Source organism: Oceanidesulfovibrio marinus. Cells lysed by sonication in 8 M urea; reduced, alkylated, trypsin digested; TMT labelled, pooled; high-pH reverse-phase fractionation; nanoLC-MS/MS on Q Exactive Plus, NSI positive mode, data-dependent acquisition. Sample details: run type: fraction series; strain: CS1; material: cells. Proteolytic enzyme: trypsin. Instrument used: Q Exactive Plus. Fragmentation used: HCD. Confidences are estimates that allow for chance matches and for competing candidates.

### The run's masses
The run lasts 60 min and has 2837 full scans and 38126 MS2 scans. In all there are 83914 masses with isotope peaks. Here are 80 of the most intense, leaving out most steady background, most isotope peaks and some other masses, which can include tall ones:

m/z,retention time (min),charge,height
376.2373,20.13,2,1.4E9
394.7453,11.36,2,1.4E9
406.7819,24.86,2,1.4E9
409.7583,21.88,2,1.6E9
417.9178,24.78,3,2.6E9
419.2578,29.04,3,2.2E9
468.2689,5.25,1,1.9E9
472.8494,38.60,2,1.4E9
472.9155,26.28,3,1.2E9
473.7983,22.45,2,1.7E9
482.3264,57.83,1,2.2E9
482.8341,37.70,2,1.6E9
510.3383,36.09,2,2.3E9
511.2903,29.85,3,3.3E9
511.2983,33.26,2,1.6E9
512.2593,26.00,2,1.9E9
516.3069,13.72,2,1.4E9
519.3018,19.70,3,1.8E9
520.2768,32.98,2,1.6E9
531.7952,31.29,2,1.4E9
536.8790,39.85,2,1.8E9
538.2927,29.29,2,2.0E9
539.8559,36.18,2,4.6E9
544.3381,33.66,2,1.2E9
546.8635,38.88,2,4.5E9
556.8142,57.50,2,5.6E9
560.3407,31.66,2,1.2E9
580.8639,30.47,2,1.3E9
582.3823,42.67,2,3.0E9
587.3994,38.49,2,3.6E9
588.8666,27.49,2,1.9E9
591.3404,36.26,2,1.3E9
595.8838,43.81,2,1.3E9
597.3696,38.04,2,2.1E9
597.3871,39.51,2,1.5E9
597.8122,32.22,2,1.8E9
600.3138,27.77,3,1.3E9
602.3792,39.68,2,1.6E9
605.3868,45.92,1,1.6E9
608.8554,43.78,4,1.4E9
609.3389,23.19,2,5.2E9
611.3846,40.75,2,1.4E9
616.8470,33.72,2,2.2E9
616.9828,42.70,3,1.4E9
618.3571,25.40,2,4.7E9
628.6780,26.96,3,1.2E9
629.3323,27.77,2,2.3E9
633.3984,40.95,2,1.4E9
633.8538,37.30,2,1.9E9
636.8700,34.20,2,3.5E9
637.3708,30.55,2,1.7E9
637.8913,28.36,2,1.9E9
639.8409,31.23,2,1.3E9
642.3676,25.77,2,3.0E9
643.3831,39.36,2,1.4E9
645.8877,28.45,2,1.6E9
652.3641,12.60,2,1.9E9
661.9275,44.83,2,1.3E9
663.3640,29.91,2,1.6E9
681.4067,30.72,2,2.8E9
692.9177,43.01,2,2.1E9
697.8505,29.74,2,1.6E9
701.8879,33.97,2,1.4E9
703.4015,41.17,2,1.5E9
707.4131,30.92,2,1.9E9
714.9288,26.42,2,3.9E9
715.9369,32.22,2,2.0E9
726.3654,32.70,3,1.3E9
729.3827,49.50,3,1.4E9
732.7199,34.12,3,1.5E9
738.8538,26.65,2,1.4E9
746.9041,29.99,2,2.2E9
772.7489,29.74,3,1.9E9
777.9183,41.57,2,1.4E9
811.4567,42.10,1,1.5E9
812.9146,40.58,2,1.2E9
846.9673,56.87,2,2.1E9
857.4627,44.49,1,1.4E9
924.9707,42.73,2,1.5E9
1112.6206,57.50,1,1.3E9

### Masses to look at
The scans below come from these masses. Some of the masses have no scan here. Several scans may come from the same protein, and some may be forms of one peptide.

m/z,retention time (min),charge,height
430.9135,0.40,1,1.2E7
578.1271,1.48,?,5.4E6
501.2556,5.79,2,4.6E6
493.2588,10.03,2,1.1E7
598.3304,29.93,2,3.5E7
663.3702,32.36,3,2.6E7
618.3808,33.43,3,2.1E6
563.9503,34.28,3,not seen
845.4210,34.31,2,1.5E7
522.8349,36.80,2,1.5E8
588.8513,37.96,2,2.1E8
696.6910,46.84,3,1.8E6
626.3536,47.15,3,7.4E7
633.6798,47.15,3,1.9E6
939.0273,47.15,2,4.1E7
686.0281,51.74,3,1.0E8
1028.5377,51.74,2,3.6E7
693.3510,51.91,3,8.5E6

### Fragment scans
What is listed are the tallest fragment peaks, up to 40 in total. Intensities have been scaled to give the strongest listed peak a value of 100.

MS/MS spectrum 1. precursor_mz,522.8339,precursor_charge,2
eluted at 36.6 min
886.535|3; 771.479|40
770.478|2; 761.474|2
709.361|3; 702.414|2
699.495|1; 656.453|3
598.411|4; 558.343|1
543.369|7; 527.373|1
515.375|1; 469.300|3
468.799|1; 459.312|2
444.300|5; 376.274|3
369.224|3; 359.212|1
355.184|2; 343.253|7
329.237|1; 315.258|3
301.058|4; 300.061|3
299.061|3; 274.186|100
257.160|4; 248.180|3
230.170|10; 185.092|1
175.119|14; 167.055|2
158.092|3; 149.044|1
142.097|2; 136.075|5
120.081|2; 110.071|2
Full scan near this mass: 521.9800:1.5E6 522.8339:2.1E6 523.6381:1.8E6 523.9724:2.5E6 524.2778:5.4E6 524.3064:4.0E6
Labelled peaks: 175.12 [y1 +R]; 274.19 [y2 +V]; 702.41 [y6]; 343.25 [b1 +(+229.16)-L]; 444.30 [b2 +T]; 543.37 [b3 +V]; 656.45 [b4 +I]; 771.48 [b5 +D]; 158.09 [y1-NH3]; 257.16 [y2-NH3]; 315.26 [a1]; 515.38 [a3]; 230.17 [tag ion]
Assignment: (+229.16)-LTVIDVR
Confidence in the match: 90%
From: Thiosulfate reductase (E8L03_06385, A0ABX6NEI8)
Likely interfering peptide: (+229.16)-VVVAYVPNEPPR (3+, m/z 523.64): 369.22 [y3]; 527.37 [b3]; 598.41 [b4]; 709.36 [y6]; 761.47 [b5]

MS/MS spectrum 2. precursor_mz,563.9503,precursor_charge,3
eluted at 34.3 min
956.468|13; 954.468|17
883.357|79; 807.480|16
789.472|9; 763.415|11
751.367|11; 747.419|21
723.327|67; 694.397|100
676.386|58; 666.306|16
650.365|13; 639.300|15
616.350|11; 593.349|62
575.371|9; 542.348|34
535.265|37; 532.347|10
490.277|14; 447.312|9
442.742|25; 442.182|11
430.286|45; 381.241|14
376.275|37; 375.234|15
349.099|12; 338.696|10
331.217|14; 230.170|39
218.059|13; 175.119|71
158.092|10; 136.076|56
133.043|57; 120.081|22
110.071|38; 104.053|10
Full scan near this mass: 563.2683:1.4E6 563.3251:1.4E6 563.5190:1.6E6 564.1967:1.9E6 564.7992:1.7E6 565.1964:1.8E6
Labelled peaks: 175.12 [y1 +R]; 375.23 [y3 +TV]; 535.27 [y4 +C(+57.02)]; 666.31 [y5 +M]; 723.33 [y6 +G]; 883.36 [y7 +C(+57.02)]; 442.18 [y7^2]; 331.22 [b1 +(+229.16)-T]; 430.29 [b2 +V]; 593.35 [b3 +Y]; 694.40 [b4 +T]; 807.48 [b5 +I]; 158.09 [y1-NH3]; 676.39 [b4-H2O]; 789.47 [b5-H2O]; 218.06 [internal C(+57.02)G]; 349.10 [internal C(+57.02)GM]; 104.05 [Imm-M]; 133.04 [Imm-C(cam)]; 136.08 [Imm-Y]; 230.17 [tag ion]
Assignment: (+229.16)-TVYTIC(+57.02)GMC(+57.02)TVR
Confidence in the match: 99%
From: Thiosulfate reductase (E8L03_06385, A0ABX6NEI8)

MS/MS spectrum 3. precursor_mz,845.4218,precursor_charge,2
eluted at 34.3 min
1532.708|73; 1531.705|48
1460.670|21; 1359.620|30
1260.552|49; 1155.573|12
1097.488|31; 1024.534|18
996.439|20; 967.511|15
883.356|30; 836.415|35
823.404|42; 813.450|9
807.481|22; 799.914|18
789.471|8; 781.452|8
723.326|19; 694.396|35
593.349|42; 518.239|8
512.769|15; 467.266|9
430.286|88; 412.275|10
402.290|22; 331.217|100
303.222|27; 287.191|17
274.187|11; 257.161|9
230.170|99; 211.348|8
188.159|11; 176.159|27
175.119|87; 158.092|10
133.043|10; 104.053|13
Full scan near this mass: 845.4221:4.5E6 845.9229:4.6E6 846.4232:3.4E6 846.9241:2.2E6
The same neutral mass as scan 2, in a different charge state and at about the same time. The peaks in common include scan 2's b1, b2, b3, b4, b5, y1, y6 and y7.
Labelled peaks: 175.12 [y1 +R]; 274.19 [y2 +V]; 723.33 [y6]; 883.36 [y7 +C(+57.02)]; 996.44 [y8 +I]; 1097.49 [y9 +T]; 1260.55 [y10 +Y]; 1359.62 [y11 +V]; 331.22 [b1 +(+229.16)-T]; 430.29 [b2 +V]; 593.35 [b3 +Y]; 694.40 [b4 +T]; 807.48 [b5 +I]; 967.51 [b6 +C(+57.02)]; 1024.53 [b7 +G]; 1155.57 [b8 +M]; 158.09 [y1-NH3]; 257.16 [y2-NH3]; 518.24 [y4-NH3]; 412.28 [b2-H2O]; 789.47 [b5-H2O]; 303.22 [a1]; 402.29 [a2]; 836.42 [prec-H2O^2]; 104.05 [Imm-M]; 133.04 [Imm-C(cam)]; 230.17 [tag ion]
Assignment: (+229.16)-TVYTIC(+57.02)GMC(+57.02)TVR
Confidence in the match: 99%
From: Thiosulfate reductase (E8L03_06385, A0ABX6NEI8)

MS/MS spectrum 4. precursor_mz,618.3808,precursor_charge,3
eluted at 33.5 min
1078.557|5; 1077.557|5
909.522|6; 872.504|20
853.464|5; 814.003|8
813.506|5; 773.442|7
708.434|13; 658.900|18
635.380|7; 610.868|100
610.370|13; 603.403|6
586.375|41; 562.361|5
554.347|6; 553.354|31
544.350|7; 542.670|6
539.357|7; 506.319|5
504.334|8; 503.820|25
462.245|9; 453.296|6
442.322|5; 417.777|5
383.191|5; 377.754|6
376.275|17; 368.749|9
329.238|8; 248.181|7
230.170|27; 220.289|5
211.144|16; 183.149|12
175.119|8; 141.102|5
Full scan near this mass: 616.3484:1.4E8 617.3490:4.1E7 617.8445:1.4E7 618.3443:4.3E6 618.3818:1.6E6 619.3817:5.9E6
Labelled peaks: 376.28 [y1 +K(+229.16)]; 504.33 [y3 +GA]; 603.40 [y4 +V]; 872.50 [y7 +PGD]; 658.90 [y9^2 +SK(+229.16)]; 708.43 [y10^2 +V]; 813.51 [y12^2 +PL]; 542.67 [y12^3]; 586.38 [y4-NH3]; 230.17 [tag ion]; 814.00 [y12^2 13C]
Assignment: GGLPLVSK(+229.16)PGDVGAK(+229.16)
Confidence in the match: 99%
From: Thiosulfate reductase (E8L03_06385, A0ABX6NEI8)

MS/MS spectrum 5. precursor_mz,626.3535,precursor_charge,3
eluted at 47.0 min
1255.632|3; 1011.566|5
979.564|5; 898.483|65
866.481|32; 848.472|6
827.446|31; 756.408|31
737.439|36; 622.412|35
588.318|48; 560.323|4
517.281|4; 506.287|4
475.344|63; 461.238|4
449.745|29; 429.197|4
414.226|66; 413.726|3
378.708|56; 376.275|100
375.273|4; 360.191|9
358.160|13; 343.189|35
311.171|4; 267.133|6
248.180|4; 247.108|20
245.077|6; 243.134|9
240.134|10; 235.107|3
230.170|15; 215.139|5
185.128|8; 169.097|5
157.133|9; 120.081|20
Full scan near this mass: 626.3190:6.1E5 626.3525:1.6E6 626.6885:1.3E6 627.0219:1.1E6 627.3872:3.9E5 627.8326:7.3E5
Labelled peaks: 376.28 [y1 +K(+229.16)]; 475.34 [y2 +V]; 622.41 [y3 +F]; 737.44 [y4 +D]; 866.48 [y5 +E]; 979.56 [y6 +I]; 517.28 [b3 +(+229.16)-ETG]; 588.32 [b4 +A]; 756.41 [b6 +PA]; 827.45 [b7 +A]; 898.48 [b8 +A]; 1011.57 [b9 +I]; 1255.63 [b11 +ED]; 848.47 [y5-H2O]; 560.32 [a4]; 157.13 [internal AI-CO]; 169.10 [internal AP]; 185.13 [internal AI]; 215.14 [internal IE-CO]; 240.13 [internal APA]; 243.13 [internal IE]; 245.08 [internal ED]; 311.17 [internal APAA]; 358.16 [internal IED]; 429.20 [internal AIED]; 120.08 [Imm-F]; 230.17 [tag ion]
Assignment: (+229.16)-ETGAPAAAIEDFVK(+229.16)
Confidence in the match: 99%
From: Thiosulfate reductase (E8L03_06385, A0ABX6NEI8)

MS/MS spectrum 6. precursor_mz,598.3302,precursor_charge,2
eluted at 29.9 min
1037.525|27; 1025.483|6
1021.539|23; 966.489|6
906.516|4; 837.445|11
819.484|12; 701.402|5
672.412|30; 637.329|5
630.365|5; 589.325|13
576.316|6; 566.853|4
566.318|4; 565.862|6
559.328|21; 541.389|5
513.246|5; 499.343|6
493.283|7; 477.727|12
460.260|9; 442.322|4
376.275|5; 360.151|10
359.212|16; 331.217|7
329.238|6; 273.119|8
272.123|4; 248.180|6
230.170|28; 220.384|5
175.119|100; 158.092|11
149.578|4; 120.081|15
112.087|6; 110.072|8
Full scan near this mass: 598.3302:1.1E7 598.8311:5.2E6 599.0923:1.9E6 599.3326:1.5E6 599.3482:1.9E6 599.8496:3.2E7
Labelled peaks: 175.12 [y1 +R]; 637.33 [y5]; 837.45 [y7 +TV]; 359.21 [b1 +(+229.16)-E]; 460.26 [b2 +T]; 559.33 [b3 +V]; 672.41 [b4 +L]; 819.48 [b5 +F]; 906.52 [b6 +S]; 1021.54 [b7 +D]; 158.09 [y1-NH3]; 273.12 [y2-NH3]; 360.15 [y3-NH3]; 331.22 [a1]; 589.33 [prec-H2O^2]; 112.09 [Imm-R-NH3]; 120.08 [Imm-F]; 230.17 [tag ion]
Assignment: (+229.16)-ETVLFSDR
Confidence in the match: 99%
From: Thiosulfate reductase (E8L03_06385, A0ABX6NEI8)

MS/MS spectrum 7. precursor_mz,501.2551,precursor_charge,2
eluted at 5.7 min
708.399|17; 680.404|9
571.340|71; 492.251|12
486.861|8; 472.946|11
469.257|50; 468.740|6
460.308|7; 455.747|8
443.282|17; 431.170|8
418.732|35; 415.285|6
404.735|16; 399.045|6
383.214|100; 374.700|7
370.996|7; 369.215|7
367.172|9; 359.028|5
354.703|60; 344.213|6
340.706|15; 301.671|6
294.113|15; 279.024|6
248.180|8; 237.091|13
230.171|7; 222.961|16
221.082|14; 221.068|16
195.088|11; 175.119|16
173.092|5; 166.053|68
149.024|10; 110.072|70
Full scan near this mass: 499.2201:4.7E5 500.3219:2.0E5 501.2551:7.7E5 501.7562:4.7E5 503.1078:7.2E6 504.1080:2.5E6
Labelled peaks: 166.05 [y1 +M(+15.99)]; 237.09 [y2 +A]; 294.11 [y3 +G]; 431.17 [y4 +H]; 344.21 [b1 +(+229.16)-N]; 443.28 [b2 +V]; 571.34 [b3 +Q]; 708.40 [b4 +H]; 354.70 [b4^2]; 383.21 [b5^2 +G]; 418.73 [b6^2 +A]; 173.09 [y2-CH4SO]; 367.17 [y4-CH4SO]; 374.70 [b5-NH3^2]; 415.29 [a2]; 680.40 [a4]; 469.26 [prec-CH4SO^2]; 492.25 [prec-H2O^2]; 195.09 [internal HG]; 110.07 [Imm-H]; 230.17 [tag ion]
Assignment: (+229.16)-NVQHGAM(+15.99)
Confidence in the match: 99%
From: Thiosulfate reductase (E8L03_06385, A0ABX6NEI8)

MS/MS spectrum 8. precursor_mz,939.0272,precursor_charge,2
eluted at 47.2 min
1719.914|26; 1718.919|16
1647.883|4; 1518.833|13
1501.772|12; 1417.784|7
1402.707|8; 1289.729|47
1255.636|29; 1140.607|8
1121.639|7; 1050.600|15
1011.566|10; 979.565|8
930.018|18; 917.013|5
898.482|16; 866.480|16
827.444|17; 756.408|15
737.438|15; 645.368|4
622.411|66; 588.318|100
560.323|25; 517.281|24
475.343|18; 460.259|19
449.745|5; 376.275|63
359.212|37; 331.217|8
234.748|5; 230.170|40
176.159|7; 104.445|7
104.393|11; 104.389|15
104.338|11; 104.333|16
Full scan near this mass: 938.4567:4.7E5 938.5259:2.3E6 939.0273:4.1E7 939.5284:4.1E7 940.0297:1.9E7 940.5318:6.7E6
Same neutral mass as scan 5, at another charge and at about the same time. The peaks in common include scan 5's b9, b11, y1, y2, y3, y4, y5 and y6.
Labelled peaks: 376.28 [y1 +K(+229.16)]; 475.34 [y2 +V]; 622.41 [y3 +F]; 737.44 [y4 +D]; 866.48 [y5 +E]; 979.57 [y6 +I]; 1050.60 [y7 +A]; 1121.64 [y8 +A]; 1289.73 [y10 +PA]; 645.37 [y10^2]; 1417.78 [y12 +GA]; 1518.83 [y13 +T]; 359.21 [b1 +(+229.16)-E]; 460.26 [b2 +T]; 517.28 [b3 +G]; 588.32 [b4 +A]; 756.41 [b6 +PA]; 827.44 [b7 +A]; 898.48 [b8 +A]; 1011.57 [b9 +I]; 1140.61 [b10 +E]; 1255.64 [b11 +D]; 1402.71 [b12 +F]; 1501.77 [b13 +V]; 331.22 [a1]; 560.32 [a4]; 930.02 [prec-H2O^2]; 230.17 [tag ion]
Assignment: (+229.16)-ETGAPAAAIEDFVK(+229.16)
Confidence in the match: 99%
From: Thiosulfate reductase (E8L03_06385, A0ABX6NEI8)

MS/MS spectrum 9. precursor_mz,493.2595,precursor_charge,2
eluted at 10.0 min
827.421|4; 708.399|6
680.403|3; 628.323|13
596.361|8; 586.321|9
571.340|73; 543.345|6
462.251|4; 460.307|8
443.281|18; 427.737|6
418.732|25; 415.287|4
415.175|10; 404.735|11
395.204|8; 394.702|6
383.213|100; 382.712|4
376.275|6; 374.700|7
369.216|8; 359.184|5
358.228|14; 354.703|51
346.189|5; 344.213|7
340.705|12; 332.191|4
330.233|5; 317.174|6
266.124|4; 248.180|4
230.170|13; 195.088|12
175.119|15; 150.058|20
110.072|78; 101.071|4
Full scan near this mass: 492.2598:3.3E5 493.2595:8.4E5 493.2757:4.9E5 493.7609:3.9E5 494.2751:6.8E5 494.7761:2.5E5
Compared with scan 7, this peptide measures about 15.99 Da lighter. The peaks in common include scan 7's b1, b2, b3, b4, b4^2, b5^2 and b6^2. Shifted by that mass: scan 7's y1 to 150.06, y4 to 415.18.
Labelled peaks: 150.06 [y1 +M]; 415.18 [y4 +HGA]; 344.21 [b1 +(+229.16)-N]; 443.28 [b2 +V]; 571.34 [b3 +Q]; 708.40 [b4 +H]; 354.70 [b4^2]; 383.21 [b5^2 +G]; 418.73 [b6^2 +A]; 346.19 [b4-NH3^2]; 374.70 [b5-NH3^2]; 415.29 [a2]; 543.35 [a3]; 680.40 [a4]; 195.09 [internal HG]; 266.12 [internal QH]; 101.07 [Imm-Q]; 110.07 [Imm-H]; 230.17 [tag ion]
Assignment: (+229.16)-NVQHGAM
Confidence in the match: 98%
From: Thiosulfate reductase (E8L03_06385, A0ABX6NEI8)

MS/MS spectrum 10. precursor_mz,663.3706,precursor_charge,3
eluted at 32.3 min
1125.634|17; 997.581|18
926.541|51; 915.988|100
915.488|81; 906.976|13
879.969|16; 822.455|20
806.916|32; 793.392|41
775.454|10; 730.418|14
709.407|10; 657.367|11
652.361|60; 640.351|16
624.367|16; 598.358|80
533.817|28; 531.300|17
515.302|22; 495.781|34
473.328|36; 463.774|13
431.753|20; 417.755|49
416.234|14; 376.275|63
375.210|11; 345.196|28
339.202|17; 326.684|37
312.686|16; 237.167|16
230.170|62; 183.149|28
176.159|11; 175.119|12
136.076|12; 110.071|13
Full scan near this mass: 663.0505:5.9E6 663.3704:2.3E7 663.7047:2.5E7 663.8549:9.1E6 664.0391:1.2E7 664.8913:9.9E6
Labelled peaks: 376.28 [y1 +K(+229.16)]; 709.41 [y4 +FAD]; 598.36 [y6^2 +K(+229.16)E]; 822.46 [y10^2]; 345.20 [b1 +(+229.16)-D]; 515.30 [b3 +GL]; 793.39 [b5 +YD]; 640.35 [b7^2 +K(+229.16)E]; 806.92 [b10^2 +FAD]; 657.37 [prec-H2O^3]; 136.08 [Imm-Y]; 230.17 [tag ion]
Assignment: (+229.16)-DGLYDK(+229.16)EFADK(+229.16)
Confidence in the match: 99%
From: Thiosulfate reductase (E8L03_06385, A0ABX6NEI8)

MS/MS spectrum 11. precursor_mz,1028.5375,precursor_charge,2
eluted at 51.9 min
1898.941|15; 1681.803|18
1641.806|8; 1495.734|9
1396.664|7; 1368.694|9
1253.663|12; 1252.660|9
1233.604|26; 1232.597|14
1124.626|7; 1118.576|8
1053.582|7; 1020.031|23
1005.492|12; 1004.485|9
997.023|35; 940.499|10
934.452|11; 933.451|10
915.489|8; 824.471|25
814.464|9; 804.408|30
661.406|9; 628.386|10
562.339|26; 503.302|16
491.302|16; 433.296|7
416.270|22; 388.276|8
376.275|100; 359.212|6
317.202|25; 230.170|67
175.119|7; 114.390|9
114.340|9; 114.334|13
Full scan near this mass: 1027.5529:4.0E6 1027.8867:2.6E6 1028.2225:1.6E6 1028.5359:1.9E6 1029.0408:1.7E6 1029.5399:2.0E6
Labelled peaks: 376.28 [y1 +K(+229.16)]; 491.30 [y2 +D]; 562.34 [y3 +A]; 661.41 [y4 +V]; 824.47 [y5 +Y]; 1252.66 [y9]; 317.20 [b1 +(+229.16)-S]; 416.27 [b2 +V]; 503.30 [b3 +S]; 804.41 [b5 +WD]; 933.45 [b6 +E]; 1004.49 [b7 +A]; 1232.60 [b9 +LD]; 388.28 [a2]; 230.17 [tag ion]; 934.45 [b6 13C]; 1253.66 [y9 13C]
Assignment: (+229.16)-SVSWDEALDYVADK(+229.16)
Confidence in the match: 99%
From: Thiosulfate reductase (E8L03_06385, A0ABX6NEI8)

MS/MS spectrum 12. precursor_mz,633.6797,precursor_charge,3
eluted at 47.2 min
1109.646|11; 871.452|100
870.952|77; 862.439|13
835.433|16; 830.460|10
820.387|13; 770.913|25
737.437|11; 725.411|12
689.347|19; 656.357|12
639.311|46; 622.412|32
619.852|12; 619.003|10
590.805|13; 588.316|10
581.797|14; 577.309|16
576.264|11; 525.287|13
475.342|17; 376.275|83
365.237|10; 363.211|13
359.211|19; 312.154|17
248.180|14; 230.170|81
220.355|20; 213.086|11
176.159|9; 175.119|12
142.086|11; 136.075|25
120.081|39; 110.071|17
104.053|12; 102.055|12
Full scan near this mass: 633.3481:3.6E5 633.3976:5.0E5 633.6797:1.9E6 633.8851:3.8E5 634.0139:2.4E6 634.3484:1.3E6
Labelled peaks: 376.28 [y1 +K(+229.16)]; 475.34 [y2 +V]; 622.41 [y3 +F]; 737.44 [y4 +D]; 656.36 [y10^2]; 770.91 [y13^2 +TGA]; 359.21 [b1 +(+229.16)-E]; 588.32 [b4 +TGA]; 102.06 [Imm-E]; 120.08 [Imm-F]; 230.17 [tag ion]
Assignment: (+229.16)-ETGAPAAAIEDFVK(+229.16) + a sodium ion in place of a proton (+21.982 Da) (site open)
Confidence in the match: 40%
From: Thiosulfate reductase (E8L03_06385, A0ABX6NEI8), if the peptide is right

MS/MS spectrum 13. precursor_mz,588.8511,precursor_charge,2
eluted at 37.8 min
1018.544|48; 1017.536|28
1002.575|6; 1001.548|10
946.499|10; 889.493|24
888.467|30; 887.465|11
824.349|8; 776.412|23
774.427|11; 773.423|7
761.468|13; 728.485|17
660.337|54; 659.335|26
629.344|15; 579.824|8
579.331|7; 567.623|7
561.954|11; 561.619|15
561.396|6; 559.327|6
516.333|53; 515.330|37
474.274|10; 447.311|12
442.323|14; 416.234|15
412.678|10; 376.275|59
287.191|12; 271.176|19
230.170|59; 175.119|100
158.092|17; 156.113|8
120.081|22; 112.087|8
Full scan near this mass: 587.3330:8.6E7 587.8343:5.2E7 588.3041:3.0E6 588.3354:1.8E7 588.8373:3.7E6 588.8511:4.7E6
Labelled peaks: 175.12 [y1 +R]; 761.47 [y6]; 416.23 [b2 +(+229.16)-AD]; 629.34 [b4 +NV]; 776.41 [b5 +F]; 889.49 [b6 +I]; 1002.58 [b7 +I]; 158.09 [y1-NH3]; 271.18 [y2-NH3]; 112.09 [Imm-R-NH3]; 120.08 [Imm-F]; 230.17 [tag ion]
Assignment: (+229.16)-ADNVFIIR
Confidence in the match: 98%
From: Thiosulfate reductase (E8L03_06385, A0ABX6NEI8)

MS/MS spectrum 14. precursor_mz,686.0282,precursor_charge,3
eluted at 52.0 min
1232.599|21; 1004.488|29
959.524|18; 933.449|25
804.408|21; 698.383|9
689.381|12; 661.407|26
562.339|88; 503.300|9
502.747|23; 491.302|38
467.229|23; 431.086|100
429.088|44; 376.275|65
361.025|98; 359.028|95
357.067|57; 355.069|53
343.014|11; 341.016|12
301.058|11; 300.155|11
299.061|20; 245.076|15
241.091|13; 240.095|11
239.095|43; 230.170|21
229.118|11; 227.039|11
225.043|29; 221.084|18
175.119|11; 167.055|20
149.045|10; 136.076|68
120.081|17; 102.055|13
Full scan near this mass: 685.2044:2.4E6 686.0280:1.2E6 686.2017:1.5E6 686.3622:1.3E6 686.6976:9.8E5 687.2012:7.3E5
Same neutral mass as scan 11, in a different charge state and at about the same time. The peaks in common include that scan's b5, b6, b7, b9, y1, y2, y3 and y4.
Labelled peaks: 376.28 [y1 +K(+229.16)]; 491.30 [y2 +D]; 562.34 [y3 +A]; 661.41 [y4 +V]; 503.30 [b3 +(+229.16)-SVS]; 689.38 [b4 +W]; 804.41 [b5 +D]; 933.45 [b6 +E]; 1004.49 [b7 +A]; 1232.60 [b9 +LD]; 300.16 [internal ALD]; 102.06 [Imm-E]; 136.08 [Imm-Y]; 230.17 [tag ion]
Assignment: (+229.16)-SVSWDEALDYVADK(+229.16)
Confidence in the match: 99%
From: Thiosulfate reductase (E8L03_06385, A0ABX6NEI8)

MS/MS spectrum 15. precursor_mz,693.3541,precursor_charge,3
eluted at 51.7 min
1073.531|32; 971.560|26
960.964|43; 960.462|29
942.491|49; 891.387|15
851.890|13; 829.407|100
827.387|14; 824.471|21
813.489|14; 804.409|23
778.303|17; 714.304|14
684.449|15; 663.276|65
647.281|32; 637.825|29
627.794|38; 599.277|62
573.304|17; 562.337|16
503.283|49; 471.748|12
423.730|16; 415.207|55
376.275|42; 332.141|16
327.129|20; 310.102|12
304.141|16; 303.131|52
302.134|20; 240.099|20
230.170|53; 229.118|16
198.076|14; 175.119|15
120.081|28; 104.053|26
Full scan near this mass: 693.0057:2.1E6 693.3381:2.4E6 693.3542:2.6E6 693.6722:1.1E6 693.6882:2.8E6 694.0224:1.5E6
Labelled peaks: 376.28 [y1 +K(+229.16)]; 562.34 [y3 +AD]; 824.47 [y5 +YV]; 573.30 [y8^2 +ALD(+21.98)]; 637.83 [y9^2 +E]; 804.41 [b5]; 230.17 [tag ion]
Assignment: (+229.16)-SVSWDEALDYVADK(+229.16) and a sodium ion in place of a proton (+21.982 Da), position not fixed by the fragments
Confidence in the match: 40%
From: Thiosulfate reductase (E8L03_06385, A0ABX6NEI8), if the peptide is right

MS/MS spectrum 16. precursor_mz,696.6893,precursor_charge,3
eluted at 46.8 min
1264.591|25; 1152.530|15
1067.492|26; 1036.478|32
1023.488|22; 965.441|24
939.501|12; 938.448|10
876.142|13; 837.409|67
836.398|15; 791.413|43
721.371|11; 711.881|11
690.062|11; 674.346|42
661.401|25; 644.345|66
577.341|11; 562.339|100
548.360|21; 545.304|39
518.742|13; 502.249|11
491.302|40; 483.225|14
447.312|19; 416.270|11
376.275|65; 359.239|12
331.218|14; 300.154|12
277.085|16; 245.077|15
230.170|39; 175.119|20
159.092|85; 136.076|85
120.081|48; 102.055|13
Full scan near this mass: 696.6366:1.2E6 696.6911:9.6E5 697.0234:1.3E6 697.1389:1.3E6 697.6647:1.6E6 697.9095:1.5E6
Relative to scan 14, this peptide measures about 31.98 Da heavier. The peaks in common include that scan's y1, y2, y3 and y4. Shifted by that mass: scan 14's b4 to 721.37, b5 to 836.40, b6 to 965.44, b7 to 1036.48, b9 to 1264.59.
Labelled peaks: 376.28 [y1 +K(+229.16)]; 491.30 [y2 +D]; 562.34 [y3 +A]; 661.40 [y4 +V]; 939.50 [y6 +DY]; 416.27 [b2 +(+229.16)-SV]; 721.37 [b4 +SW(+31.99)]; 836.40 [b5 +D]; 965.44 [b6 +E]; 1036.48 [b7 +A]; 1264.59 [b9 +LD]; 245.08 [internal DE]; 300.15 [internal ALD]; 102.06 [Imm-E]; 136.08 [Imm-Y]; 159.09 [Imm-W]; 230.17 [tag ion]
Assignment: (+229.16)-SVSW(+31.99)DEALDYVADK(+229.16)
Confidence in the match: 85%
From: Thiosulfate reductase (E8L03_06385, A0ABX6NEI8)

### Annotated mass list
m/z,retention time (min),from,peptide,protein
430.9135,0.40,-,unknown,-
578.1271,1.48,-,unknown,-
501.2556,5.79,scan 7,(+229.16)-NVQHGAM(+15.99),Thiosulfate reductase (A0ABX6NEI8)
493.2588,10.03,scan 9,(+229.16)-NVQHGAM,Thiosulfate reductase (A0ABX6NEI8)
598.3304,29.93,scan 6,(+229.16)-ETVLFSDR,Thiosulfate reductase (A0ABX6NEI8)
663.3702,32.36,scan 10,(+229.16)-DGLYDK(+229.16)EFADK(+229.16),Thiosulfate reductase (A0ABX6NEI8)
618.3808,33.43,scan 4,GGLPLVSK(+229.16)PGDVGAK(+229.16),Thiosulfate reductase (A0ABX6NEI8)
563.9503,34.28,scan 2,(+229.16)-TVYTIC(+57.02)GMC(+57.02)TVR,Thiosulfate reductase (A0ABX6NEI8)
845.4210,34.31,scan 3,(+229.16)-TVYTIC(+57.02)GMC(+57.02)TVR,Thiosulfate reductase (A0ABX6NEI8)
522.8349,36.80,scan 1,(+229.16)-LTVIDVR,Thiosulfate reductase (A0ABX6NEI8)
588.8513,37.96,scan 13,(+229.16)-ADNVFIIR,Thiosulfate reductase (A0ABX6NEI8)
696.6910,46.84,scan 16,(+229.16)-SVSW(+31.99)DEALDYVADK(+229.16),Thiosulfate reductase (A0ABX6NEI8)
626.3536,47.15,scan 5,(+229.16)-ETGAPAAAIEDFVK(+229.16),Thiosulfate reductase (A0ABX6NEI8)
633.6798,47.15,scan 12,(+229.16)-ETGAPAAAIEDFVK(+229.16) + a sodium ion in place of a proton (+21.982 Da) (site open) (only a guess),"Thiosulfate reductase (A0ABX6NEI8), if the peptide is right"
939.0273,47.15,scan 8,(+229.16)-ETGAPAAAIEDFVK(+229.16),Thiosulfate reductase (A0ABX6NEI8)
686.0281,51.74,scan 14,(+229.16)-SVSWDEALDYVADK(+229.16),Thiosulfate reductase (A0ABX6NEI8)
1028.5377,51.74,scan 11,(+229.16)-SVSWDEALDYVADK(+229.16),Thiosulfate reductase (A0ABX6NEI8)
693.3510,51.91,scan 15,"(+229.16)-SVSWDEALDYVADK(+229.16), carrying a sodium ion in place of a proton (+21.982 Da) at an undetermined site (only a guess)","Thiosulfate reductase (A0ABX6NEI8), if the peptide is right"

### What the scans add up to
- Scans 1, 2, 3, 4, 5, 6, 7, 8, 9, 10, 11, 13, 14 and 16: 9 peptides of Thiosulfate reductase (E8L03_06385, A0ABX6NEI8). These scans cover residues 6-17, 79-92, 103-110, 140-146, 195-201, 209-216, 234-244, 267-280 and 324-338 of its 699 residues. Scans 12 and 15 may belong here too.